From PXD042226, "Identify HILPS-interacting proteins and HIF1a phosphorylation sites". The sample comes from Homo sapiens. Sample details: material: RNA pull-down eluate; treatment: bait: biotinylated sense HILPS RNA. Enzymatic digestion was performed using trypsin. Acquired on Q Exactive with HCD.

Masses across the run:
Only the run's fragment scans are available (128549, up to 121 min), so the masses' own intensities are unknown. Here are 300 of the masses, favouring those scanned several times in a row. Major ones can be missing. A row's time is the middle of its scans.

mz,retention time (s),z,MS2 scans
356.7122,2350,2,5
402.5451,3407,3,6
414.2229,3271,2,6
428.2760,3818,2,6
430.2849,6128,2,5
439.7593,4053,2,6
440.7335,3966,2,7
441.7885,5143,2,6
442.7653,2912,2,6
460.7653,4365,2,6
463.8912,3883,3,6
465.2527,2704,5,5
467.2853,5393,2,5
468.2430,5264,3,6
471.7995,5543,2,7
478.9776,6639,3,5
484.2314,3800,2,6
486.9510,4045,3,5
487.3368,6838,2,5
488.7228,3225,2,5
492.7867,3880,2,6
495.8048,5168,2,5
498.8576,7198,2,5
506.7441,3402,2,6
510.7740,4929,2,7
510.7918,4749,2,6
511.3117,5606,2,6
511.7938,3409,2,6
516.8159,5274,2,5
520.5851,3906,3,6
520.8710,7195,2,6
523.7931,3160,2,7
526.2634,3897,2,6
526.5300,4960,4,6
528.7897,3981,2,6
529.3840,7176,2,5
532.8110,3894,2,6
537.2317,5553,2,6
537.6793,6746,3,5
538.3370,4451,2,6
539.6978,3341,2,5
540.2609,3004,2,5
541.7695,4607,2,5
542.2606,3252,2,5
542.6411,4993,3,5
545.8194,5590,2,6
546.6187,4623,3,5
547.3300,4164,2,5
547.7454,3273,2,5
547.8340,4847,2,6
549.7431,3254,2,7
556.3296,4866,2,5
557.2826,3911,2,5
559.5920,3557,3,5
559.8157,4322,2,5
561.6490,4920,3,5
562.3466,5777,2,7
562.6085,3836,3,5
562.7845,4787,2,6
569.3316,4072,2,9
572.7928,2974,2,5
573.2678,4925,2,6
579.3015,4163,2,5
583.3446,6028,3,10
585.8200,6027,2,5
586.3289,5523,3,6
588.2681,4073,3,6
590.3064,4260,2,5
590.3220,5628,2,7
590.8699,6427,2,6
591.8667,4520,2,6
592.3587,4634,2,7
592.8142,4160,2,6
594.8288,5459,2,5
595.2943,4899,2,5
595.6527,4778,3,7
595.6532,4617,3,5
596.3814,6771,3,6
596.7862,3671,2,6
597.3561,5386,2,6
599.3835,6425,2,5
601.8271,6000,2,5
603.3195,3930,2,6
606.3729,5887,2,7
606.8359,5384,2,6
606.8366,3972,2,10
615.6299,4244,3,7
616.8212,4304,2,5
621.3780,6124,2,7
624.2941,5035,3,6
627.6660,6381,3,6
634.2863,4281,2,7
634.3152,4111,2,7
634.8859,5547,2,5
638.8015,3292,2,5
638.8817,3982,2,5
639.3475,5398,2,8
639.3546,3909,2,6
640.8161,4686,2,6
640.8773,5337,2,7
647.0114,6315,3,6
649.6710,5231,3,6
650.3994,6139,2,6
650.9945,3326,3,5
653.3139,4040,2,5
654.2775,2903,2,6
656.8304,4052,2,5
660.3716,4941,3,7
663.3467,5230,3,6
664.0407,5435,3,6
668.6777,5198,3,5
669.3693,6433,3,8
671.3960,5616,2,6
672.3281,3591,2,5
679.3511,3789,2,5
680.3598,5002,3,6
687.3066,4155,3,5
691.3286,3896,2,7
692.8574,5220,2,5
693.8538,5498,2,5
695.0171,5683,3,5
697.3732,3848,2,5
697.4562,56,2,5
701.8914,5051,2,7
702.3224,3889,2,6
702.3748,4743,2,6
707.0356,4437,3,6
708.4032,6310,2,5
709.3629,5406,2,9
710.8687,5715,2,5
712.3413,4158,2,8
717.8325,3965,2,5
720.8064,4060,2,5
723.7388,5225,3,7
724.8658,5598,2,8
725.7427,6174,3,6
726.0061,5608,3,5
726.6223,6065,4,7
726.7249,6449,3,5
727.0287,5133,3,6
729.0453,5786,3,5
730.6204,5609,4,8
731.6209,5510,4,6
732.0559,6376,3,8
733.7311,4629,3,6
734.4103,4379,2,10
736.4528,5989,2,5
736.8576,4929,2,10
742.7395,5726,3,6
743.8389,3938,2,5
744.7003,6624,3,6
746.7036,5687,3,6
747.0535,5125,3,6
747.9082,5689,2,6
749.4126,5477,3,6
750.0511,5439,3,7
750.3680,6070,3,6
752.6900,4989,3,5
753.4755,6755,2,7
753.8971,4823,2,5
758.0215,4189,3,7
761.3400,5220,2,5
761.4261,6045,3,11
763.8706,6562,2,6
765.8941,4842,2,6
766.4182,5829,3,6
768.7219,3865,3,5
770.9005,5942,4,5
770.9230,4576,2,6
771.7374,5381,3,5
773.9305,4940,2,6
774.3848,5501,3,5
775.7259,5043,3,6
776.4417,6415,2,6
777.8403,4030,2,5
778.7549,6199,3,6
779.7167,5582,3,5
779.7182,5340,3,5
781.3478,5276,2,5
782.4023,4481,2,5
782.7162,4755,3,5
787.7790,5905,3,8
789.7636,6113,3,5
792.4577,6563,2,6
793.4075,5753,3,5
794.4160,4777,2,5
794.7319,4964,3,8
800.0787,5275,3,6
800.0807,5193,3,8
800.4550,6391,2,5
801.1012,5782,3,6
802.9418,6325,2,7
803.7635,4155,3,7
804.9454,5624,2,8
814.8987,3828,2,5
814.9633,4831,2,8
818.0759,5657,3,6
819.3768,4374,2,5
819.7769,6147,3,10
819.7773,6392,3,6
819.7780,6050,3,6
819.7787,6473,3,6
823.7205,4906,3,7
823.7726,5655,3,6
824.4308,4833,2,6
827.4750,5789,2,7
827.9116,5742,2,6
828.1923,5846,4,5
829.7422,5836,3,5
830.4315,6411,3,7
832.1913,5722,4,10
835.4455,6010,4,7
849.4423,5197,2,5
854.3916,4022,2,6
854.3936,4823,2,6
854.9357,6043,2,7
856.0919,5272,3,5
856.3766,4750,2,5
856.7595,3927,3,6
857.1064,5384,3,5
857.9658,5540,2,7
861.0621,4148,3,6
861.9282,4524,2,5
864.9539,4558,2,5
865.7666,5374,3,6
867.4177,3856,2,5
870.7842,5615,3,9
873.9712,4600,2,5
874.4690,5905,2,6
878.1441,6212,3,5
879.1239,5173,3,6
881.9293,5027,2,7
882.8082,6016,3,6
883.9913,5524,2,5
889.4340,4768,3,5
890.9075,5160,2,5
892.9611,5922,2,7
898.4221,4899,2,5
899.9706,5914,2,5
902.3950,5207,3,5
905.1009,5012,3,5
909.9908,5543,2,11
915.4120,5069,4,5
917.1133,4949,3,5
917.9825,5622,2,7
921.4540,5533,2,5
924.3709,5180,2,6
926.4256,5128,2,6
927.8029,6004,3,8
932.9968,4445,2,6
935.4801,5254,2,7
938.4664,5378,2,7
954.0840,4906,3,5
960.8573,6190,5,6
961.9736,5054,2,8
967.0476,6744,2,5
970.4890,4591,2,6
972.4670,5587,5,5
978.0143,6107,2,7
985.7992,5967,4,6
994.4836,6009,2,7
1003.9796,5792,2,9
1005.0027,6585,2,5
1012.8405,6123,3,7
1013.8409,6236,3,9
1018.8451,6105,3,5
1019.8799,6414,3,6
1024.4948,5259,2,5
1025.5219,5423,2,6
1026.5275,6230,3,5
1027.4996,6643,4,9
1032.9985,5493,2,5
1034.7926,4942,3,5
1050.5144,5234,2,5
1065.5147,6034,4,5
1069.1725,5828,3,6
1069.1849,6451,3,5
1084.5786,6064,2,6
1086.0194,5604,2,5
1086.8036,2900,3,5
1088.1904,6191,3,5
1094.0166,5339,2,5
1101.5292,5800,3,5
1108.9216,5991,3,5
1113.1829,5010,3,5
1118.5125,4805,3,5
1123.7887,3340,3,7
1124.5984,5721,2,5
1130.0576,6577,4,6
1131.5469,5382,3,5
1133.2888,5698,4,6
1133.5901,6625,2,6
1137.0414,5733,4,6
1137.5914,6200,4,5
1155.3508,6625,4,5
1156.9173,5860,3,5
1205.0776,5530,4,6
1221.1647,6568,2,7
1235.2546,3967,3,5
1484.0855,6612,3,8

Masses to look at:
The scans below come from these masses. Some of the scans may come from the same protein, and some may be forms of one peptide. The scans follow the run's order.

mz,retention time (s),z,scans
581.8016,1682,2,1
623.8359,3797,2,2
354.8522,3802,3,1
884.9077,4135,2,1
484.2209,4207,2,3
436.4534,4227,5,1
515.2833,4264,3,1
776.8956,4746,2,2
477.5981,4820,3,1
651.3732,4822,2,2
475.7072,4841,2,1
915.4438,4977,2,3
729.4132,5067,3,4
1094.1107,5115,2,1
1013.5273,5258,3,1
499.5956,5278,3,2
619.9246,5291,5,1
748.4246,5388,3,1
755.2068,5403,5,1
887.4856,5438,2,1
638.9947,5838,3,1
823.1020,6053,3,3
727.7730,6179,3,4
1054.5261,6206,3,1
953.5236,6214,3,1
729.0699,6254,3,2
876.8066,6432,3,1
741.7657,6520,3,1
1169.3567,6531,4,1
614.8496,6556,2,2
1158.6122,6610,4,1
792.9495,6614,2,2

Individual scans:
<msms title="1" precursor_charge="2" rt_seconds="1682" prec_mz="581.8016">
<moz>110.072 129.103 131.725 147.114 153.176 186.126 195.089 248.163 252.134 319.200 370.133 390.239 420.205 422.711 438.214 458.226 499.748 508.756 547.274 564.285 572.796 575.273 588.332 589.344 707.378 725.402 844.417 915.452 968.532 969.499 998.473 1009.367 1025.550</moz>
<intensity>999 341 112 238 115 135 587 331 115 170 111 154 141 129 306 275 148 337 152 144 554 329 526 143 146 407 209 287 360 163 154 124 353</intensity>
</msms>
Fragment matches: 147.114 is y1 +K | 248.163 is y2 +T | 319.200 is y3 +A | 390.239 is y4 +A | 588.332 is y6 +PT | 725.402 is y7 +H | 968.532 is y9 +KD | 1025.550 is y10 +G | 195.089 is b2 +HG | 438.214 is b4 +KD | 575.273 is b5 +H | 844.417 is b8 +PTA | 422.711 is b8^2 | 915.452 is b9 +A | 458.226 is b9^2 | 508.756 is b10^2 +T | 129.103 is y1-H2O | 420.205 is b4-H2O | 499.748 is b10-H2O^2 | 572.796 is parent-H2O^2 | 186.126 is int(GK) | 110.072 is imm H
Putative IDs: {"HGKDHPTAATK": 0.99}
Protein: Pyruvate carboxylase, mitochondrial (PC, P11498)

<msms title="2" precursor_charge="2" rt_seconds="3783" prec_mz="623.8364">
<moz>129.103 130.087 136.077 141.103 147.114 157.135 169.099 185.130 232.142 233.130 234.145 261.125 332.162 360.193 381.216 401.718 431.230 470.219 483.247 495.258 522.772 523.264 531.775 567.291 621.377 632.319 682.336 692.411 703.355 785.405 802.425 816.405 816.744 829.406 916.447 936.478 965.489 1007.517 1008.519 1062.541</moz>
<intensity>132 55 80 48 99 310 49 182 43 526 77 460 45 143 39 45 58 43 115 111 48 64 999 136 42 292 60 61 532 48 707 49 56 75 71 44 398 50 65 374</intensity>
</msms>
Fragment matches: 147.114 is y1 +K | 234.145 is y2 +S | 381.216 is y3 +F | 495.258 is y4 +N | 632.319 is y5 +H | 703.355 is y6 +A | 802.425 is y7 +V | 401.718 is y7^2 | 965.489 is y8 +Y | 483.247 is y8^2 | 1062.541 is y9 +P | 531.775 is y9^2 | 567.291 is y10^2 +A | 185.130 is b2 +IA | 129.103 is y1-H2O | 130.087 is y1-NH3 | 785.405 is y7-NH3 | 522.772 is y9-H2O^2 | 523.264 is y9-NH3^2 | 157.135 is a2 | 141.103 is int(AP-CO) | 169.099 is int(AP) | 233.130 is int(PY-CO) | 261.125 is int(PY) | 332.162 is int(APY) | 360.193 is int(PYV) | 431.230 is int(APYV) | 470.219 is int(AHNF) | 682.336 is int(PYVAHN) | 136.077 is imm Y
Putative IDs: {"IAPYVAHNFSK": 0.99}
Protein: Pyruvate carboxylase, mitochondrial (PC, P11498)

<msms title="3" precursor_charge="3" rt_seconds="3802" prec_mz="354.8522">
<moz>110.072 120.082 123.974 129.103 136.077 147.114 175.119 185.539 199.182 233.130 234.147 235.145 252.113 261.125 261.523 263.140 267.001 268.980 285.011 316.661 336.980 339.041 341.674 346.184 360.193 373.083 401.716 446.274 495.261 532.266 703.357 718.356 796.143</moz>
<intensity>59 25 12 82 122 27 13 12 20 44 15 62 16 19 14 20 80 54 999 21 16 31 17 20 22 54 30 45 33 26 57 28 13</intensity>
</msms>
Against scan 2, the neutral mass is about 184.12 Da lighter. Shared peaks include that scan's y1, y2, y4, y6 and y7^2.
Fragment matches: 147.114 is y1 +K | 234.147 is y2 +S | 495.261 is y4 +NF | 316.661 is y5^2 +H | 703.357 is y6 +A | 401.716 is y7^2 +V | 261.125 is b2 +PY | 360.193 is b3 +V | 341.674 is b6^2 +AHN | 129.103 is y1-H2O | 233.130 is a2 | 110.072 is imm H | 120.082 is imm F | 136.077 is imm Y
Putative IDs: {"PYVAHNFSK": 0.98}
Protein: Pyruvate carboxylase, mitochondrial (PC, P11498)

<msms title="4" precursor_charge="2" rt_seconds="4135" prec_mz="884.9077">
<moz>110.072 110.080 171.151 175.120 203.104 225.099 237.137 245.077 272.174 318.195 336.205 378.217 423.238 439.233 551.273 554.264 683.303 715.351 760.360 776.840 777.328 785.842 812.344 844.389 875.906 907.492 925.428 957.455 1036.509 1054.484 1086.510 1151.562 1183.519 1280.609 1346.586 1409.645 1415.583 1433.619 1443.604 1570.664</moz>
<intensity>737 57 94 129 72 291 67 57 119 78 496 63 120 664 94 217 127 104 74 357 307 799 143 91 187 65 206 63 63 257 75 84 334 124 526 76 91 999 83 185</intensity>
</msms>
Fragment matches: 175.120 is y1 +R | 439.233 is y3 +YT | 554.264 is y4 +N[Deamidated] | 683.303 is y5 +E | 812.344 is y6 +E | 925.428 is y7 +L | 1054.484 is y8 +E | 1183.519 is y9 +E | 1346.586 is y10 +Y | 1433.619 is y11 +S | 1570.664 is y12 +H | 785.842 is y12^2 | 336.205 is b3 +VVH | 423.238 is b4 +S | 715.351 is b6 +YE | 844.389 is b7 +E | 1086.510 is b9 +LE | 776.840 is y12-H2O^2 | 777.328 is y12-NH3^2 | 318.195 is b3-H2O | 171.151 is a2 | 875.906 is parent-H2O^2 | 225.099 is int(HS) | 237.137 is int(VH) | 245.077 is int(EN[Deamidated]) | 110.072 is imm H
Putative IDs: {"VVHSYEELEEN[Deamidated]YTR": 0.99}
Protein: Pyruvate carboxylase, mitochondrial (PC, P11498)

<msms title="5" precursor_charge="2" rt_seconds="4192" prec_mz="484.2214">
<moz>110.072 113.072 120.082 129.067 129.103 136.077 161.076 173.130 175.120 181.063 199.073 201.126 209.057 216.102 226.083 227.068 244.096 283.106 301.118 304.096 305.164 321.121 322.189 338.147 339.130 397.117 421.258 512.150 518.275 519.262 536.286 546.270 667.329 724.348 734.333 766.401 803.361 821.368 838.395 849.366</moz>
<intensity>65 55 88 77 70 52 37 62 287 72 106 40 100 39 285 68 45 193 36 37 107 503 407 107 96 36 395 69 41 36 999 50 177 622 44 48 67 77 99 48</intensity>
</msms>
Fragment matches: 175.120 is y1 +R | 322.189 is y2 +F | 421.258 is y3 +V | 536.286 is y4 +D | 667.329 is y5 +M | 724.348 is y6 +G | 838.395 is y7 +N | 244.096 is b2 +EN | 301.118 is b3 +G | 305.164 is y2-NH3 | 518.275 is y4-H2O | 519.262 is y4-NH3 | 821.368 is y7-NH3 | 226.083 is b2-H2O | 227.068 is b2-NH3 | 283.106 is b3-H2O | 216.102 is a2 | 304.096 is int(GMD) | 120.082 is imm F
Putative IDs: {"ENGMDVFR": 0.99}
Protein: Pyruvate carboxylase, mitochondrial (PC, P11498)

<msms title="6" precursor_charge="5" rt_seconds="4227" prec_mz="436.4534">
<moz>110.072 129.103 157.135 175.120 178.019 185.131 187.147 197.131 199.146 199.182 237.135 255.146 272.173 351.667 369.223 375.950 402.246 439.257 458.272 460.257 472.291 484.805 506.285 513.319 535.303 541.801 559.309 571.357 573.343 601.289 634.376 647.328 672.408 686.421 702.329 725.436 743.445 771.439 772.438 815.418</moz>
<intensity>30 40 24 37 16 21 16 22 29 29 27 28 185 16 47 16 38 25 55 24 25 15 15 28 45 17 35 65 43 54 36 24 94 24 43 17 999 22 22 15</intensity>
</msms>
Fragment matches: 175.120 is y1 +R | 513.319 is y4 +PQL | 559.309 is y10^2 | 439.257 is b7^2 | 110.072 is imm H
Putative IDs: {"RHQKVVEIAPAAHLDPQLR": 0.60, "anything else": 0.40}
Protein: Pyruvate carboxylase, mitochondrial (PC, P11498), if the peptide is right

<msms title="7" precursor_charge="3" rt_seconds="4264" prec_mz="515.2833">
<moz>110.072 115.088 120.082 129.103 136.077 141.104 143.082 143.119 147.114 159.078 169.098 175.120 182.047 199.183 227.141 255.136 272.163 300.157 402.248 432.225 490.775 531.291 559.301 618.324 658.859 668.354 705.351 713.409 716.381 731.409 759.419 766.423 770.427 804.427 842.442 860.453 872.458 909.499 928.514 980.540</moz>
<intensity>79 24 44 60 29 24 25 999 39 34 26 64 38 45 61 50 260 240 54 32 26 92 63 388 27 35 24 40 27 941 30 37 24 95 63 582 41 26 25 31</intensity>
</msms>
Fragment matches: 175.120 is y1 +R | 432.225 is y4 +AEG | 531.291 is y5 +V | 668.354 is y6 +H | 909.499 is y8 +QI | 980.540 is y9 +A | 490.775 is y9^2 | 559.301 is y10^2 +H | 110.072 is imm H
Putative IDs: {"VDLVHAQIHVAEGR": 0.90}
Protein: Pyruvate carboxylase, mitochondrial (PC, P11498)

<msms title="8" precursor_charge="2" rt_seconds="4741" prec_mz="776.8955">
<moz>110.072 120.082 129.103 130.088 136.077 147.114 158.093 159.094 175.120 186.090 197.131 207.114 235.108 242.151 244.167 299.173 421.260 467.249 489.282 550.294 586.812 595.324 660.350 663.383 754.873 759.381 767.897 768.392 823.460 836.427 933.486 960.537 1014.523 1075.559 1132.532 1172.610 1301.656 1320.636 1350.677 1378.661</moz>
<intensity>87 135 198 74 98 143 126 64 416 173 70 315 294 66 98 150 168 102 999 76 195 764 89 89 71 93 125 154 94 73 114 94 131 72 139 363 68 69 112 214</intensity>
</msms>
Fragment matches: 175.120 is y1 +R | 421.260 is y3 +VF | 550.294 is y4 +E | 663.383 is y5 +I | 489.282 is y8^2 +TGR | 595.324 is y10^2 +PD | 235.108 is b2 +SF | 1132.532 is b10 | 1378.661 is b12 +VF | 158.093 is y1-NH3 | 960.537 is y8-NH3 | 1075.559 is y9-NH3 | 1172.610 is y10-NH3 | 586.812 is y10-NH3^2 | 1301.656 is y11-NH3 | 207.114 is a2 | 1350.677 is a12 | 767.897 is parent-H2O^2 | 768.392 is parent-NH3^2 | 120.082 is imm F
Putative IDs: {"SFQ[Deamidated]PDTGRIEVFR": 0.99}
Protein: Pyruvate carboxylase, mitochondrial (PC, P11498)

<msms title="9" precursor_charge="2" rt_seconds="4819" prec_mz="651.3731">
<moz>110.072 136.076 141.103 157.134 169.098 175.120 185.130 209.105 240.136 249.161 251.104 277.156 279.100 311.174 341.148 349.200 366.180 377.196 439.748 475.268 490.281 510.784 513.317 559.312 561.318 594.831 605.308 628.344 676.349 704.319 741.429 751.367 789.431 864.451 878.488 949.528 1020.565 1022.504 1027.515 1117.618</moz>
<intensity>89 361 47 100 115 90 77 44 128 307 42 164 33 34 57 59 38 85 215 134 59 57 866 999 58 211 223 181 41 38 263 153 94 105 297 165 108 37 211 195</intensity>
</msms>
Fragment matches: 175.120 is y1 +R | 513.317 is y4 +PQL | 628.344 is y5 +D | 741.429 is y6 +L | 878.488 is y7 +H | 439.748 is y7^2 | 949.528 is y8 +A | 475.268 is y8^2 | 1020.565 is y9 +A | 510.784 is y9^2 | 1117.618 is y10 +P | 559.312 is y10^2 | 594.831 is y11^2 +A | 185.130 is b2 +IA | 561.318 is b6 | 789.431 is b8 +LD | 157.134 is a2 | 141.103 is int(AP-CO) | 169.098 is int(AP) | 209.105 is int(AH) | 240.136 is int(APA) | 311.174 is int(APAA) | 341.148 is int(DPQ) | 366.180 is int(HLD) | 377.196 is int(PAAH) | 490.281 is int(PAAHL) | 605.308 is int(PAAHLD) | 110.072 is imm H
Putative IDs: {"IAPAAHLDPQLR": 0.99}
Protein: Pyruvate carboxylase, mitochondrial (PC, P11498)

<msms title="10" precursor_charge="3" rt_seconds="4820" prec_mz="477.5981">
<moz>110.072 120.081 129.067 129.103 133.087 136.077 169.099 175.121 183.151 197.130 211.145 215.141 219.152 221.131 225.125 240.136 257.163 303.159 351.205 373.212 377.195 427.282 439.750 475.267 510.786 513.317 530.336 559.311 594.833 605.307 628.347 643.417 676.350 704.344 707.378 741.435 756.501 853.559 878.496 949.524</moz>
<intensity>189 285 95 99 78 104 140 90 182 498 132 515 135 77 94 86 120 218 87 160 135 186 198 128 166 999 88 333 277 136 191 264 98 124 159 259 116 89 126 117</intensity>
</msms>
Relative to scan 9, this peptide measures about 129.04 Da heavier. The peaks in common include scan 9's y6, y7, y7^2, y8, y8^2, y9^2, y10^2 and y11^2.
Fragment matches: 175.121 is y1 +R | 513.317 is y4 +PQL | 257.163 is y4^2 | 628.347 is y5 +D | 741.435 is y6 +L | 878.496 is y7 +H | 439.750 is y7^2 | 949.524 is y8 +A | 475.267 is y8^2 | 510.786 is y9^2 +A | 559.311 is y10^2 +P | 373.212 is y10^3 | 594.833 is y11^2 +A | 225.125 is b2-H2O | 215.141 is a2 | 169.099 is int(AP) | 240.136 is int(APA) | 377.195 is int(PAAH) | 605.307 is int(PAAHLD) | 110.072 is imm H
Putative IDs: {"EIAPAAHLDPQLR": 0.99}
Protein: Pyruvate carboxylase, mitochondrial (PC, P11498)

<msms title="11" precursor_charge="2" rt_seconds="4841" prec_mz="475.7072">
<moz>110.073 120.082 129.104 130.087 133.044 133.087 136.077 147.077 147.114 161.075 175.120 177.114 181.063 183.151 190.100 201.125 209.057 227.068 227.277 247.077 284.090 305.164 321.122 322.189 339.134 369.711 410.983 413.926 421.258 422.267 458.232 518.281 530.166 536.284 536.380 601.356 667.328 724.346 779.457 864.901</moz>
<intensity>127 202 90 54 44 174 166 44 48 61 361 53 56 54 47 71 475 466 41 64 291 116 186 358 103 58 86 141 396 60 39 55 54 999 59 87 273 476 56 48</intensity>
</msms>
Compared with scan 5, the neutral mass is about 17.03 Da lighter. Recurring here: scan 5's y1, y2, y3, y4, y5 and y6. Shifted by that mass: that scan's b2 to 227.068, b3 to 284.090.
Fragment matches: 175.120 is y1 +R | 322.189 is y2 +F | 421.258 is y3 +V | 536.284 is y4 +D | 667.328 is y5 +M | 724.346 is y6 +G | 227.068 is b2 +EN[Ammonia-loss] | 284.090 is b3 +G | 530.166 is b5 +MD | 305.164 is y2-NH3 | 518.281 is y4-H2O | 209.057 is b2-H2O | 247.077 is int(MD) | 120.082 is imm F
Putative IDs: {"EN[Ammonia-loss]GMDVFR": 0.75, "anything else": 0.25}
Protein: Pyruvate carboxylase, mitochondrial (PC, P11498), if the peptide is right

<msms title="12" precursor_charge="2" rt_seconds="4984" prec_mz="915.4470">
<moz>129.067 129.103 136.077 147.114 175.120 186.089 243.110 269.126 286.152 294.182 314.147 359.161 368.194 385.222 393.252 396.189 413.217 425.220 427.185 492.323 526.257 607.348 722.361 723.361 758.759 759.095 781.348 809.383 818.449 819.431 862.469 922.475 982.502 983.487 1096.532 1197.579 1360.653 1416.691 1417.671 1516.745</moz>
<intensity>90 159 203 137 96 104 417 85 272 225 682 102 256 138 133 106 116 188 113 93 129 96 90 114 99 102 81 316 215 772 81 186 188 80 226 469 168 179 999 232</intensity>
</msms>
Fragment matches: 147.114 is y1 +K | 294.182 is y2 +F | 393.252 is y3 +V | 492.323 is y4 +V | 607.348 is y5 +N[Deamidated] | 819.431 is y7 +PD | 982.502 is y8 +Y | 1096.532 is y9 +N | 1197.579 is y10 +T | 1360.653 is y11 +Y | 1417.671 is y12 +G | 1516.745 is y13 +V | 129.067 is b2 +GA | 243.110 is b3 +N | 314.147 is b4 +A | 413.217 is b5 +V | 129.103 is y1-H2O | 396.189 is b5-NH3 | 286.152 is a4 | 385.222 is a5 | 186.089 is int(AN) | 427.185 is int(PDN[Deamidated]V) | 526.257 is int(PDN[Deamidated]VV) | 136.077 is imm Y
Putative IDs: {"GANAVGYTNYPDN[Deamidated]VVFK": 0.99}
Protein: Pyruvate carboxylase, mitochondrial (PC, P11498)

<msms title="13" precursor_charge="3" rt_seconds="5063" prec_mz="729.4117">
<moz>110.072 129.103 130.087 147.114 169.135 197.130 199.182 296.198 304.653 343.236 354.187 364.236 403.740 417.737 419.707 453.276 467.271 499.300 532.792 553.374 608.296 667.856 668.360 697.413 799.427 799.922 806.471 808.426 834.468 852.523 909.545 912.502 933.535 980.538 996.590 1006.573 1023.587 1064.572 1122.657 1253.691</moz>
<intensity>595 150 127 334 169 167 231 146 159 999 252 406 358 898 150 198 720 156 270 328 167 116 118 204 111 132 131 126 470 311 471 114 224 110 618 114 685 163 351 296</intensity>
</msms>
Fragment matches: 147.114 is y1 +K | 343.236 is y3 +PV | 553.374 is y5 +PI | 852.523 is y8 +PTT | 909.545 is y9 +G | 1023.587 is y10 +N | 1122.657 is y11 +V | 1253.691 is y12 +M | 980.538 is y18^2 | 364.236 is b3 +LLH | 697.413 is b6 +YLG | 834.468 is b7 +H | 417.737 is b7^2 | 933.535 is b8 +V | 467.271 is b8^2 | 1064.572 is b9 +M | 532.792 is b9^2 | 667.856 is b12^2 +VNG | 129.103 is y1-H2O | 130.087 is y1-NH3 | 808.426 is b15-H2O^2 | 199.182 is a2 | 806.471 is a7 | 169.135 is int(PV-CO) | 197.130 is int(PV) | 110.072 is imm H | 668.360 is b12^2 M+1
Putative IDs: {"LLHYLGHVMVNGPTTPIPVK": 0.99}
Protein: Pyruvate carboxylase, mitochondrial (PC, P11498)

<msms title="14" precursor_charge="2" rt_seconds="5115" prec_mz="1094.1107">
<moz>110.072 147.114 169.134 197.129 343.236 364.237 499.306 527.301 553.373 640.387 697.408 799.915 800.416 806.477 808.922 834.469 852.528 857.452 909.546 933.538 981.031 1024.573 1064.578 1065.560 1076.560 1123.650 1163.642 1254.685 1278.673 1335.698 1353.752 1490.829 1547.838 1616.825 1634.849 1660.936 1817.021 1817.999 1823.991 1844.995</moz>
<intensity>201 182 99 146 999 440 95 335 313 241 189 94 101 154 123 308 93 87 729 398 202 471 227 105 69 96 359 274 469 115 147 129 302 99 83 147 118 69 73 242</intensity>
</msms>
Against scan 13, the neutral mass is about 0.99 Da heavier. Recurring here: that scan's b7, b8, b9, y1, y3, y5, y8 and y9. Shifted by that mass, divided by the ion's charge: scan 13's y10 to 1024.573, y11 to 1123.650, y12 to 1254.685, y18^2 to 981.031.
Fragment matches: 147.114 is y1 +K | 343.236 is y3 +PV | 553.373 is y5 +PI | 852.528 is y8 +PTT | 909.546 is y9 +G | 1024.573 is y10 +N[Deamidated] | 1123.650 is y11 +V | 1254.685 is y12 +M | 1353.752 is y13 +V | 1490.829 is y14 +H | 1547.838 is y15 +G | 1660.936 is y16 +L | 1823.991 is y17 +Y | 981.031 is y18^2 +H | 364.237 is b3 +LLH | 527.301 is b4 +Y | 640.387 is b5 +L | 697.408 is b6 +G | 834.469 is b7 +H | 933.538 is b8 +V | 1064.578 is b9 +M | 1163.642 is b10 +V | 1278.673 is b11 +N[Deamidated] | 1335.698 is b12 +G | 1634.849 is b15 +PTT | 1844.995 is b17 +PI | 1616.825 is b15-H2O | 808.922 is b15-H2O^2 | 857.452 is b16-H2O^2 | 499.306 is a4 | 806.477 is a7 | 169.134 is int(PV-CO) | 197.129 is int(PV) | 110.072 is imm H
Putative IDs: {"LLHYLGHVMVN[Deamidated]GPTTPIPVK": 0.99}
Protein: Pyruvate carboxylase, mitochondrial (PC, P11498)

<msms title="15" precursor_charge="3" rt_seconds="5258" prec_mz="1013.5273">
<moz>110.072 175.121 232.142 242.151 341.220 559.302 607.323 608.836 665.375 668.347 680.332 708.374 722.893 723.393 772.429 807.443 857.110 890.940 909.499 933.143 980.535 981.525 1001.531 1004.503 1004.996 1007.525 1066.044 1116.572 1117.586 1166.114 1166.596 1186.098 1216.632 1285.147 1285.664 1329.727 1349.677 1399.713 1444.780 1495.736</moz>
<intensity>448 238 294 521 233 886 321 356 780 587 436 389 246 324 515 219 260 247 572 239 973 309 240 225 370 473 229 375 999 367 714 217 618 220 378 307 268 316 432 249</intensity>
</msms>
Compared with scan 7, this peptide measures about 1494.73 Da heavier. Shared peaks include that scan's y1, y6, y8, y9 and y10^2.
Fragment matches: 175.121 is y1 +R | 232.142 is y2 +G | 668.347 is y6 | 909.499 is y8 +QI | 980.535 is y9 +A | 1117.586 is y10 +H | 559.302 is y10^2 | 608.836 is y11^2 +V | 1329.727 is y12 +L | 665.375 is y12^2 | 1444.780 is y13 +D | 722.893 is y13^2 | 772.429 is y14^2 +V | 1001.531 is y18^2 | 1066.044 is y19^2 +E | 1116.572 is y20^2 +T | 1166.114 is y21^2 +V | 1216.632 is y22^2 +T | 1285.147 is y23^2 +H | 1349.677 is y24^2 +E | 933.143 is y25^3 +V | 242.151 is b2 +LQ | 341.220 is b3 +V | 607.323 is b5 +EH | 708.374 is b6 +T | 807.443 is b7 +V | 1166.596 is b10 +TEE | 1495.736 is b13 +ITD | 1186.098 is b21^2 | 1007.525 is parent-H2O^3 | 110.072 is imm H | 723.393 is y13^2 M+1
Putative IDs: {"LQVEHTVTEEITDVDLVHAQIHVAEGR": 0.99}
Protein: Pyruvate carboxylase, mitochondrial (PC, P11498)

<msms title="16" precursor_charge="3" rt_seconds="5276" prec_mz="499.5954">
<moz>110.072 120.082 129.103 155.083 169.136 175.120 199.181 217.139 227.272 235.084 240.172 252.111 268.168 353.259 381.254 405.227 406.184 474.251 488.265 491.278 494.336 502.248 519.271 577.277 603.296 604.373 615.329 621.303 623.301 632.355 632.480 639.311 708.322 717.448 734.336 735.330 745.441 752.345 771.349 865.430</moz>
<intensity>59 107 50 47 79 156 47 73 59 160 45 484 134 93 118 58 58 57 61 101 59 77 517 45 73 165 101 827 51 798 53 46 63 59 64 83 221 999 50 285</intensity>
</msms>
Fragment matches: 175.120 is y1 +R | 405.227 is y3 +T[Dehydrated]F | 621.303 is y5 +DT | 752.345 is y6 +M | 865.430 is y7 +L | 252.111 is b2 +NH | 406.184 is b4 +PG | 519.271 is b5 +L | 632.355 is b6 +L | 745.441 is b7 +L | 488.265 is y4-H2O | 603.296 is y5-H2O | 734.336 is y6-H2O | 235.084 is b2-NH3 | 502.248 is b5-NH3 | 615.329 is b6-NH3 | 491.278 is a5 | 717.448 is a7 | 155.083 is int(PG) | 268.168 is int(PGL) | 381.254 is int(PGLL) | 494.336 is int(PGLLL) | 110.072 is imm H | 120.082 is imm F
Putative IDs: {"NHPGLLLMDTT[Dehydrated]FR": 0.75, "NHPGLLLMDT[Dehydrated]TFR": 0.10, "anything else": 0.15}
The peaks do not settle the modification site.
Protein: Pyruvate carboxylase, mitochondrial (PC, P11498)

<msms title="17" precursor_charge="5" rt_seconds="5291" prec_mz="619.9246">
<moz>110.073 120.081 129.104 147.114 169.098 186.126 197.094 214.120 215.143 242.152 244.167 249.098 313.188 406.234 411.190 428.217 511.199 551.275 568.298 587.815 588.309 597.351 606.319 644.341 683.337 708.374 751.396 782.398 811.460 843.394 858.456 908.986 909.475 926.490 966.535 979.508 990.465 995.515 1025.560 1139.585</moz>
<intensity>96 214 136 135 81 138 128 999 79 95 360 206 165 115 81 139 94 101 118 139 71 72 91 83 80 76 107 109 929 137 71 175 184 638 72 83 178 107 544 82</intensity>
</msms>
Fragment matches: 588.309 is y5 | 966.535 is y8 +QIH | 587.815 is y10^2 +HA | 751.396 is y13^2 +DLV | 858.456 is y15^2 +DV | 908.986 is y16^2 +T | 606.319 is y16^3 | 242.152 is b2 +LQ | 708.374 is b6 | 110.073 is imm H
Putative IDs: {"LQVEHTVTEEITDVDLVHAQIHVAE[Carbamidomethyl]GR": 0.25, "LQVEHTVTEEITDVDLVHAQIH[Carbamidomethyl]VAEGR": 0.10, "anything else": 0.65}
The peaks do not settle the modification site.
Protein: Pyruvate carboxylase, mitochondrial (PC, P11498), if the peptide is right

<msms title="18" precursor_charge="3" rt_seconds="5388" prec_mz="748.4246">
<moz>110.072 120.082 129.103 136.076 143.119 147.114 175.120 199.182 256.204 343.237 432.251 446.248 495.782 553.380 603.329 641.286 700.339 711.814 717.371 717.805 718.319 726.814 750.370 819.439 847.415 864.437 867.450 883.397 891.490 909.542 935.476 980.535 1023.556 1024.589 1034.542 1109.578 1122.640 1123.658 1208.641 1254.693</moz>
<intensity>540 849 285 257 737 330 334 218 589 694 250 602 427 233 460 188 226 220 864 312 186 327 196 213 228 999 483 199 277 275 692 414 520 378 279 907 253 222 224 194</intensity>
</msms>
Fragment matches: 147.114 is y1 +K | 343.237 is y3 +PV | 553.380 is y5 +PI | 909.542 is y9 | 891.490 is b7 | 446.248 is b7^2 | 495.782 is b8^2 +V | 129.103 is y1-H2O | 199.182 is a2 | 110.072 is imm H | 136.076 is imm Y
Putative IDs: {"LLH[Carbamidomethyl]YLGHVMVNGPTTPIPVK": 0.10, "LLHYLGH[Carbamidomethyl]VMVNGPTTPIPVK": 0.10, "[Carbamidomethyl]-LLHYLGHVMVNGPTTPIPVK": 0.10, "anything else": 0.70}
The peaks do not settle the modification site.
Protein: Pyruvate carboxylase, mitochondrial (PC, P11498), if the peptide is right

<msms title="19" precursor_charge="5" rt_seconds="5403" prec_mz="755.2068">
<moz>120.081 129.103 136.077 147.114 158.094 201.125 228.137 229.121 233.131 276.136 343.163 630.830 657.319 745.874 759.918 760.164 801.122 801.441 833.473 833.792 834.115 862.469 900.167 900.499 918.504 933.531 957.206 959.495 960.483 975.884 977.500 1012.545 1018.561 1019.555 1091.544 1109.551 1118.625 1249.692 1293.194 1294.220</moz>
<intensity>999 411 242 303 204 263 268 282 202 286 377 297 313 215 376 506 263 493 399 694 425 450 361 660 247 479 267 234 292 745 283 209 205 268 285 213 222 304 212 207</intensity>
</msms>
Fragment matches: 147.114 is y1 +K | 801.122 is y22^3 | 1249.692 is y23^2 +P | 833.473 is y23^3 | 1293.194 is y24^2 +S | 862.469 is y24^3 | 900.167 is y25^3 +I | 975.884 is y28^3 +GAV | 1018.561 is y29^3 +Q | 229.121 is b2 +LD | 343.163 is b3 +N | 129.103 is y1-H2O | 745.874 is b15-H2O^2 | 1091.544 is b21-NH3^2 | 201.125 is a2 | 228.137 is int(GAV) | 120.081 is imm F | 136.077 is imm Y | 900.499 is y25^3 M+1
Putative IDs: {"LDNASAFQGAVISPHYDSLLVKVIAHGKDHPTAATK": 0.60, "anything else": 0.40}
Protein: Pyruvate carboxylase, mitochondrial (PC, P11498), if the peptide is right

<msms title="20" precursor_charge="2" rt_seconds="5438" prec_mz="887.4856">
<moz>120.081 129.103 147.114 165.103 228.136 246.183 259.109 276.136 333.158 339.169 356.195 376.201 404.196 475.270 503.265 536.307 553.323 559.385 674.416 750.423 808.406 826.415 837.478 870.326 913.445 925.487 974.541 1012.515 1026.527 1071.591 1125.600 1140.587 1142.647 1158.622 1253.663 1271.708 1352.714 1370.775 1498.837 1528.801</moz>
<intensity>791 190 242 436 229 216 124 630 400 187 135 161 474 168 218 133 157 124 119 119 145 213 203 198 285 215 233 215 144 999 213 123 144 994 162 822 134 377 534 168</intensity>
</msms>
Fragment matches: 147.114 is y1 +K | 246.183 is y2 +V | 559.385 is y5 +SLL | 674.416 is y6 +D | 837.478 is y7 +Y | 974.541 is y8 +H | 1071.591 is y9 +P | 1158.622 is y10 +S | 1271.708 is y11 +I | 1370.775 is y12 +V | 1498.837 is y14 +GA | 276.136 is b2 +FQ | 333.158 is b3 +G | 404.196 is b4 +A | 503.265 is b5 +V | 1528.801 is b14 | 129.103 is y1-H2O | 259.109 is b2-NH3 | 376.201 is a4 | 475.270 is a5 | 228.136 is int(GAV) | 356.195 is int(QGAV) | 120.081 is imm F
Putative IDs: {"FQGAVISPHYDSLLVK": 0.99}
Protein: Pyruvate carboxylase, mitochondrial (PC, P11498)

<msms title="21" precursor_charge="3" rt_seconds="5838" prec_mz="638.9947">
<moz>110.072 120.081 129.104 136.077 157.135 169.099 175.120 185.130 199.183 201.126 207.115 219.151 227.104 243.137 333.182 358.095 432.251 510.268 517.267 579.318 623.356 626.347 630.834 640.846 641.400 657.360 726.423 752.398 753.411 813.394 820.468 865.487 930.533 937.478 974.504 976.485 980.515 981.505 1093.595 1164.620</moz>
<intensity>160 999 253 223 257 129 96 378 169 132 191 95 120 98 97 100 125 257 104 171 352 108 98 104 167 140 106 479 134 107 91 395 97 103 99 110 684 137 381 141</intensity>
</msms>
Fragment matches: 333.182 is y2 +E[Carbamidomethyl]K | 432.251 is y3 +V | 579.318 is y4 +F | 820.468 is y7 +GAL | 640.846 is y12^2 | 129.104 is y1-H2O | 974.504 is y9-NH3 | 207.115 is a2 | 120.081 is imm F | 136.077 is imm Y
Putative IDs: {"AYSEALAAFGNGALFVE[Carbamidomethyl]K": 0.40, "anything else": 0.60}
Protein: Pyruvate carboxylase, mitochondrial (PC, P11498), if the peptide is right

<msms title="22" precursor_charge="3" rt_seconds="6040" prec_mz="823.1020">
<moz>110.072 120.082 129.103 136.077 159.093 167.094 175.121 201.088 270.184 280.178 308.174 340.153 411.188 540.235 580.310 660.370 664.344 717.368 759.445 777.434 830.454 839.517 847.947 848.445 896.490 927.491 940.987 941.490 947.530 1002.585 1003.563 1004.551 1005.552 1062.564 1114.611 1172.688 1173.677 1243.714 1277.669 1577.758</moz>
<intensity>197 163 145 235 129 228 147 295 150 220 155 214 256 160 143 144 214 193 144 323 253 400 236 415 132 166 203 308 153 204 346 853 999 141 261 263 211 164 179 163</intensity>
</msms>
Fragment matches: 175.121 is y1 +R | 580.310 is y4 +LYE | 717.368 is y5 +H | 830.454 is y6 +L | 1114.611 is y9 +GNI | 1277.669 is y10 +Y | 1577.758 is y13 +GDQ | 308.174 is b2 +H[Carbamidomethyl]I | 664.344 is b5 +EVQ | 777.434 is b6 +I | 947.530 is b8 +LG | 1062.564 is b9 +D | 167.094 is a1 | 280.178 is a2 | 110.072 is imm H | 136.077 is imm Y
Putative IDs: {"H[Carbamidomethyl]IEVQILGDQYGNILHLYER": 0.60, "[Carbamidomethyl]-HIEVQILGDQYGNILHLYER": 0.10, "anything else": 0.30}
The peaks do not settle the modification site.
Protein: Pyruvate carboxylase, mitochondrial (PC, P11498), if the peptide is right

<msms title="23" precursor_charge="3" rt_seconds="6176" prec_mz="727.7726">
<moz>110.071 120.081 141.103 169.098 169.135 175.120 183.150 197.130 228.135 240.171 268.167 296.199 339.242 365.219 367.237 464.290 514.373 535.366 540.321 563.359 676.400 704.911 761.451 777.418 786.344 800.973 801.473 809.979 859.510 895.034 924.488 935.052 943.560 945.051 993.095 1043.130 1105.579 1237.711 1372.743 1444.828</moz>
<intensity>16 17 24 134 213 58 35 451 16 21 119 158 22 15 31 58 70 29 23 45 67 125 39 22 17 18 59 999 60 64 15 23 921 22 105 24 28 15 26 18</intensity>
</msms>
Fragment matches: 175.120 is y1 +R | 514.373 is y4 +ILL | 676.400 is y12^2 | 704.911 is y13^2 +G | 761.451 is y14^2 +I | 809.979 is y15^2 +P | 859.510 is y16^2 +V | 895.034 is y17^2 +A | 943.560 is y18^2 +P | 993.095 is y19^2 +V | 197.130 is b2 +PV | 296.199 is b3 +V | 464.290 is b5 +PA | 563.359 is b6 +V | 1237.711 is y11-NH3 | 800.973 is y15-H2O^2 | 801.473 is y15-NH3^2 | 935.052 is y18-NH3^2 | 169.135 is a2 | 535.366 is a6 | 141.103 is int(PA-CO) | 169.098 is int(PA) | 268.167 is int(VPA) | 365.219 is int(PAVP) | 367.237 is int(VVPA) | 120.081 is imm F
Putative IDs: {"PVVPAVPIGPPPAGFRDILLR": 0.99}
Protein: Pyruvate carboxylase, mitochondrial (PC, P11498)

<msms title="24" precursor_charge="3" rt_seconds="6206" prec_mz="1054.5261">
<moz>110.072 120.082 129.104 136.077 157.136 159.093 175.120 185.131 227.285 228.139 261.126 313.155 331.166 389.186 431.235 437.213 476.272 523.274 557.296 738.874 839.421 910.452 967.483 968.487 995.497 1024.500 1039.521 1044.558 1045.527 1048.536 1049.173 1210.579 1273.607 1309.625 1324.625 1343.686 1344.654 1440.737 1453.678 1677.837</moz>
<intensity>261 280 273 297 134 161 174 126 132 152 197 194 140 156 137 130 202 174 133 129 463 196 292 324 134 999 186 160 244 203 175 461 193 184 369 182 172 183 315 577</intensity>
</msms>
Fragment matches: 175.120 is y1 +R | 476.272 is y4 +VAM | 839.421 is y7 +TFD | 910.452 is y8 +A | 967.483 is y9 +G | 1024.500 is y10 +G | 1210.579 is y11 +W | 1324.625 is y12 +N | 1453.678 is y13 +E | 185.131 is b2 +IA | 157.136 is a2 | 261.126 is int(PY) | 431.235 is int(APYV) | 110.072 is imm H | 120.082 is imm F | 136.077 is imm Y | 159.093 is imm W | 968.487 is y9 M+1
Putative IDs: {"IAPYVAHNFSKLFSMENWGGATFDVAMR at M+2": 0.70, "IAPYVAHN[Deamidated]FSKLFSMENWGGATFDVAMR at M+1": 0.20}
The 1 Da shift has two readings: isotope or deamidation.
Protein: Pyruvate carboxylase, mitochondrial (PC, P11498)

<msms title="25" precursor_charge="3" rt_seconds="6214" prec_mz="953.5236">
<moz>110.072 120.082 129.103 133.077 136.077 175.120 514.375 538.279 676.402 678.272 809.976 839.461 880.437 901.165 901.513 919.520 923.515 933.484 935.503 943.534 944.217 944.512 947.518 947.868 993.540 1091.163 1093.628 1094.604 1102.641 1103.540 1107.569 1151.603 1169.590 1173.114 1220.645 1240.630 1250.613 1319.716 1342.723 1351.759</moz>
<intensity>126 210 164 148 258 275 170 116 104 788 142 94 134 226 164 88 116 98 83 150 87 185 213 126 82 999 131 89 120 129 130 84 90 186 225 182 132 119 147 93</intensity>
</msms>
Fragment matches: 175.120 is y1 +R | 514.375 is y4 +ILL | 1351.759 is y12 | 676.402 is y12^2 | 809.976 is y15^2 +PIG | 1091.163 is y21^2 | 678.272 is b7 | 1240.630 is b13 | 1173.114 is b24^2 | 1342.723 is b27^2 +ILL | 1220.645 is b25-H2O^2 | 947.518 is parent-H2O^3 | 947.868 is parent-NH3^3 | 120.082 is imm F
Putative IDs: {"ASPSPTDPVVPAVPIGPPPAGFRDILLR, carrying a sodium ion in place of a proton (+21.982 Da) at an undetermined site": 0.40, "anything else": 0.60}
Protein: Pyruvate carboxylase, mitochondrial (PC, P11498), if the peptide is right

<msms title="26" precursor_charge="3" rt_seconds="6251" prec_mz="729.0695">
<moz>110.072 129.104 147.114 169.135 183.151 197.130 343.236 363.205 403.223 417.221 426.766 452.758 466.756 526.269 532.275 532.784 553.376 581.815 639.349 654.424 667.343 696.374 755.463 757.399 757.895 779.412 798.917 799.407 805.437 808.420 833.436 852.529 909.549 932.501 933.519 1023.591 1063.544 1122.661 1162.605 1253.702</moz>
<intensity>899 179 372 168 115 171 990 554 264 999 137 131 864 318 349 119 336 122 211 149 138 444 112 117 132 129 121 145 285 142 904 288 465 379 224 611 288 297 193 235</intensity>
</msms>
Fragment matches: no assignments
Putative IDs: not identified

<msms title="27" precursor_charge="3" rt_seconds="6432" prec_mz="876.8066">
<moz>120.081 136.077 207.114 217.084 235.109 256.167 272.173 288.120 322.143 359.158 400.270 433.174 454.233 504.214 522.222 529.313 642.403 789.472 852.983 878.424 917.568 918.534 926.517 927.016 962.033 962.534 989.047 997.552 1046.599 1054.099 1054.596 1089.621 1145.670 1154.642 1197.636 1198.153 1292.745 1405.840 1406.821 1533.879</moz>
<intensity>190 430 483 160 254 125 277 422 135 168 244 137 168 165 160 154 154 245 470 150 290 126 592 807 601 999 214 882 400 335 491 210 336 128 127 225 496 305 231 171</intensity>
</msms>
Fragment matches: 272.173 is y2 +PR | 400.270 is y3 +K | 529.313 is y4 +E | 642.403 is y5 +I | 789.472 is y6 +F | 917.568 is y7 +K | 1046.599 is y8 +E | 1145.670 is y9 +V | 1292.745 is y10 +F | 1405.840 is y11 +L | 1533.879 is y13 +GA | 852.983 is y15^2 +GN | 926.517 is y16^2 +F | 962.033 is y17^2 +A | 997.552 is y18^2 +A | 1054.099 is y19^2 +L | 1089.621 is y20^2 +A | 1197.636 is y22^2 +SE | 235.109 is b2 +AY | 322.143 is b3 +S | 522.222 is b5 +EA | 989.047 is y18-NH3^2 | 433.174 is b4-H2O | 504.214 is b5-H2O | 207.114 is a2 | 217.084 is int(SE) | 256.167 is int(ALA) | 288.120 is int(SEA) | 120.081 is imm F | 136.077 is imm Y | 927.016 is y16^2 M+1 | 962.534 is y17^2 M+1 | 1054.596 is y19^2 M+1
Putative IDs: {"AYSEALAAFGNGALFVEKFIEKPR": 0.99}
Protein: Pyruvate carboxylase, mitochondrial (PC, P11498)

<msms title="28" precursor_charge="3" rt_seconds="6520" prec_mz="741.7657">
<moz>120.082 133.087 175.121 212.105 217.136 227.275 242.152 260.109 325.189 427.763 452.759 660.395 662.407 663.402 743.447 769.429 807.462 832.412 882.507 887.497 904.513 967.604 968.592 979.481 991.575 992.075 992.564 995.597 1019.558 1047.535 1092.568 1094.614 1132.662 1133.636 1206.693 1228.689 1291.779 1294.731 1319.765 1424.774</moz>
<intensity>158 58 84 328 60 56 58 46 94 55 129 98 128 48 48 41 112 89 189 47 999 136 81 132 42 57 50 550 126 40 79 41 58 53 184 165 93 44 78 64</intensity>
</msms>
Fragment matches: 175.121 is y1 +R | 660.395 is y5 | 807.462 is y6 +F | 904.513 is y7 +P | 452.759 is y7^2 | 1228.689 is y10 +PNI | 991.575 is y16^2 | 242.152 is b2 +LQ | 769.429 is b6 | 882.507 is b7 +L | 995.597 is b8 +I | 1206.693 is b10 +PN | 1319.765 is b11 +I | 887.497 is y7-NH3 | 967.604 is a8 | 1291.779 is a11 | 212.105 is int(PN) | 260.109 is int(QM) | 325.189 is int(IPN) | 120.082 is imm F | 992.075 is y16^2 M+1
Putative IDs: {"LQELRELIPNIPFQMLLR": 0.99}
Protein: Pyruvate carboxylase, mitochondrial (PC, P11498)

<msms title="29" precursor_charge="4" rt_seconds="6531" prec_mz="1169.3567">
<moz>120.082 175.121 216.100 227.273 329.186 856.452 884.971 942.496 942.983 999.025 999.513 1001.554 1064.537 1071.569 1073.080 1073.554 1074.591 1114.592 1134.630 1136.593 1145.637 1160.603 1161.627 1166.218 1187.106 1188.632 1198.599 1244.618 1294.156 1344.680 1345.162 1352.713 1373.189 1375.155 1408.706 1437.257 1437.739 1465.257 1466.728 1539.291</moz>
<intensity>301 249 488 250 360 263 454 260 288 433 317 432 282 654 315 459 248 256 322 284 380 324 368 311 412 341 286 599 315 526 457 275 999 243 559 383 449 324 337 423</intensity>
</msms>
Fragment matches: 175.121 is y1 +R | 884.971 is y14^2 | 942.496 is y15^2 +D | 999.025 is y16^2 +I | 1136.593 is y18^2 +QF | 1187.106 is y19^2 +T | 1244.618 is y20^2 +D | 1294.156 is y21^2 +V | 1344.680 is y22^2 +T | 1373.189 is y23^2 +G | 1408.706 is y24^2 +A | 1465.257 is y25^2 +L | 216.100 is b2 +TN | 329.186 is b3 +I | 1001.554 is b9 | 120.082 is imm F
Putative IDs: {"TNIAFLQNVLNNQQFLAGTVDTQFIDENPE[Carbamidomethyl]LFQLRPAQNR": 0.15, "TNIAFLQNVLNNQQFLAGTVDTQFIDE[Carbamidomethyl]NPELFQLRPAQNR": 0.15, "TNIAFLQNVLNNQQFLAGTVDTQFID[Carbamidomethyl]ENPELFQLRPAQNR": 0.05, "anything else": 0.65}
The peaks do not settle the modification site.
Protein: Pyruvate carboxylase, mitochondrial (PC, P11498), if the peptide is right

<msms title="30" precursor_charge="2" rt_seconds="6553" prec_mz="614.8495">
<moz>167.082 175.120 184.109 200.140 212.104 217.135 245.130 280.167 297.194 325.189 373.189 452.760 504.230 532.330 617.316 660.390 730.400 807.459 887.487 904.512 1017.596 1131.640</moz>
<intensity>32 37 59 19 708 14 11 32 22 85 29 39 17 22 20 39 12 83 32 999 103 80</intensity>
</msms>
Against scan 28, the neutral mass is about 994.59 Da lighter. The peaks in common include scan 28's y1, y5, y6, y7 and y7^2. Moved by the same mass: scan 28's b10 to 212.104 (b2 here).
Fragment matches: 175.120 is y1 +R | 532.330 is y4 +MLL | 660.390 is y5 +Q | 807.459 is y6 +F | 904.512 is y7 +P | 452.760 is y7^2 | 1017.596 is y8 +I | 1131.640 is y9 +N | 212.104 is b2 +PN | 325.189 is b3 +I | 887.487 is y7-NH3 | 184.109 is a2 | 297.194 is a3 | 217.135 is int(PF-CO) | 245.130 is int(PF) | 373.189 is int(PFQ) | 504.230 is int(PFQM) | 617.316 is int(PFQML) | 730.400 is int(PFQMLL)
Putative IDs: {"PNIPFQMLLR": 0.99}
Protein: Pyruvate carboxylase, mitochondrial (PC, P11498)

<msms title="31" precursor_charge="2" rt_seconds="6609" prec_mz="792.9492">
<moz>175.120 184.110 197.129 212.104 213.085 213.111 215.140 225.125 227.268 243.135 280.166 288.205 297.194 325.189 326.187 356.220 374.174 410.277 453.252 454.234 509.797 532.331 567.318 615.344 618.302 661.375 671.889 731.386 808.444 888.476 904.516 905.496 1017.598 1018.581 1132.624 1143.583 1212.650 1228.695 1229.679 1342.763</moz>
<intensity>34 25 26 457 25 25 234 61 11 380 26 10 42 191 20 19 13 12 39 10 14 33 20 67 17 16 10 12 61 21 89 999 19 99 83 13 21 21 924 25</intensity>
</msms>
Fragment matches: 175.120 is y1 +R | 288.205 is y2 +L | 532.331 is y4 +ML | 661.375 is y5 +Q[Deamidated] | 808.444 is y6 +F | 905.496 is y7 +P | 453.252 is y7^2 | 1018.581 is y8 +I | 509.797 is y8^2 | 1132.624 is y9 +N | 1229.679 is y10 +P | 615.344 is y10^2 | 1342.763 is y11 +I | 671.889 is y11^2 | 243.135 is b2 +EL | 356.220 is b3 +I | 567.318 is b5 +PN | 888.476 is y7-NH3 | 1212.650 is y10-NH3 | 225.125 is b2-H2O | 215.140 is a2 | 184.110 is int(PN-CO) | 212.104 is int(PN) | 325.189 is int(IPN) | 374.174 is int(PFQ[Deamidated]) | 618.302 is int(PFQ[Deamidated]ML) | 731.386 is int(PFQ[Deamidated]MLL)
Putative IDs: {"ELIPNIPFQ[Deamidated]MLLR": 0.99}
Protein: Pyruvate carboxylase, mitochondrial (PC, P11498)

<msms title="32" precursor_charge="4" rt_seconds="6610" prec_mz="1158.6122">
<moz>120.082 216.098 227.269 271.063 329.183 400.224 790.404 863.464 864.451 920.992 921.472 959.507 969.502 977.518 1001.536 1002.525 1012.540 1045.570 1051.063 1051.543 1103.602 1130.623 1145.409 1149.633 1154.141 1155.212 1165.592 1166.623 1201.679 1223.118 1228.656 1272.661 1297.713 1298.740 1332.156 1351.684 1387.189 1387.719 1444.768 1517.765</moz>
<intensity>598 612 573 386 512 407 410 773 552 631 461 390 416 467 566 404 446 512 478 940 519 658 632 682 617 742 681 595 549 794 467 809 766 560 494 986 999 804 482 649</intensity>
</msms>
Fragment matches: 863.464 is y14^2 | 977.518 is y16^2 +ID | 1051.063 is y17^2 +F | 1165.592 is y19^2 +TQ | 1223.118 is y20^2 +D | 1272.661 is y21^2 +V | 1351.684 is y23^2 +GT | 1387.189 is y24^2 +A | 216.098 is b2 +TN | 329.183 is b3 +I | 400.224 is b4 +A | 1001.536 is b9 | 1228.656 is b11 +LN | 120.082 is imm F
Putative IDs: {"TNIAFLQNVLNNQQFLAGTVDTQFIDE[Methyl]NPELFQLRPAQNR": 0.15, "TNIAFLQNVLNNQQFLAGTVDTQFIDENPE[Methyl]LFQLRPAQNR": 0.15, "TNIAFLQNVLNNQQFLAGTVDTQFIDENPELFQLR[Methyl]PAQNR": 0.05, "anything else": 0.65}
The peaks do not settle the modification site.
Protein: Pyruvate carboxylase, mitochondrial (PC, P11498), if the peptide is right

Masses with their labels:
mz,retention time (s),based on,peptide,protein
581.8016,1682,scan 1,HGKDHPTAATK,PC
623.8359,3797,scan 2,IAPYVAHNFSK,PC
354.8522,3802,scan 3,PYVAHNFSK,PC
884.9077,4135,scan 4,VVHSYEELEEN[Deamidated]YTR,PC
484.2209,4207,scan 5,ENGMDVFR,PC
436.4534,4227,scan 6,RHQKVVEIAPAAHLDPQLR (uncertain),"PC, if the peptide is right"
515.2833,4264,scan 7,VDLVHAQIHVAEGR,PC
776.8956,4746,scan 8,SFQ[Deamidated]PDTGRIEVFR,PC
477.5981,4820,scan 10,EIAPAAHLDPQLR,PC
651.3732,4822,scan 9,IAPAAHLDPQLR,PC
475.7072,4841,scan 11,EN[Ammonia-loss]GMDVFR (uncertain),"PC, if the peptide is right"
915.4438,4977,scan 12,GANAVGYTNYPDN[Deamidated]VVFK,PC
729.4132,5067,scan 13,LLHYLGHVMVNGPTTPIPVK,PC
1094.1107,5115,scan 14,LLHYLGHVMVN[Deamidated]GPTTPIPVK,PC
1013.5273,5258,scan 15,LQVEHTVTEEITDVDLVHAQIHVAEGR,PC
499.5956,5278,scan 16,NHPGLLLMDTT[Dehydrated]FR (site uncertain),PC
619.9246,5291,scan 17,LQVEHTVTEEITDVDLVHAQIHVAE[Carbamidomethyl]GR (only a guess),"PC, if the peptide is right"
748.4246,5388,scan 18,LLH[Carbamidomethyl]YLGHVMVNGPTTPIPVK (only a guess),"PC, if the peptide is right"
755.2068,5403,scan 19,LDNASAFQGAVISPHYDSLLVKVIAHGKDHPTAATK (uncertain),"PC, if the peptide is right"
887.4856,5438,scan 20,FQGAVISPHYDSLLVK,PC
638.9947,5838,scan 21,AYSEALAAFGNGALFVE[Carbamidomethyl]K (only a guess),"PC, if the peptide is right"
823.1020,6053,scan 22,H[Carbamidomethyl]IEVQILGDQYGNILHLYER (uncertain),"PC, if the peptide is right"
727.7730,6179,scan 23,PVVPAVPIGPPPAGFRDILLR,PC
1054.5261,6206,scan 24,IAPYVAHNFSKLFSMENWGGATFDVAMR at M+2 (uncertain),PC
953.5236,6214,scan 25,ASPSPTDPVVPAVPIGPPPAGFRDILLR with a sodium ion in place of a proton (+21.982 Da) (unlocalised) (only a guess),"PC, if the peptide is right"
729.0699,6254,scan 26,unlabelled,-
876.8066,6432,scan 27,AYSEALAAFGNGALFVEKFIEKPR,PC
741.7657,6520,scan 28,LQELRELIPNIPFQMLLR,PC
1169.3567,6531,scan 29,TNIAFLQNVLNNQQFLAGTVDTQFIDENPE[Carbamidomethyl]LFQLRPAQNR (only a guess),"PC, if the peptide is right"
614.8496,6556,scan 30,PNIPFQMLLR,PC
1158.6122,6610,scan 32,TNIAFLQNVLNNQQFLAGTVDTQFIDE[Methyl]NPELFQLRPAQNR (only a guess),"PC, if the peptide is right"
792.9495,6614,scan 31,ELIPNIPFQ[Deamidated]MLLR,PC

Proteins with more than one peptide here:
- Scans 1, 2, 3, 4, 5, 7, 8, 9, 10, 12, 13, 14, 15, 16, 20, 23, 24, 27, 28, 30 and 31: 20 peptides of Pyruvate carboxylase, mitochondrial (PC, P11498). These scans cover residues 206-243, 276-288, 329-355, 386-398, 413-428, 432-442, 500-519, 527-547, 559-571, 590-617, 627-661 and 668-675 of its 1178 residues. Scans 6, 11, 17, 18, 19, 21, 22, 25, 29 and 32 may belong here too.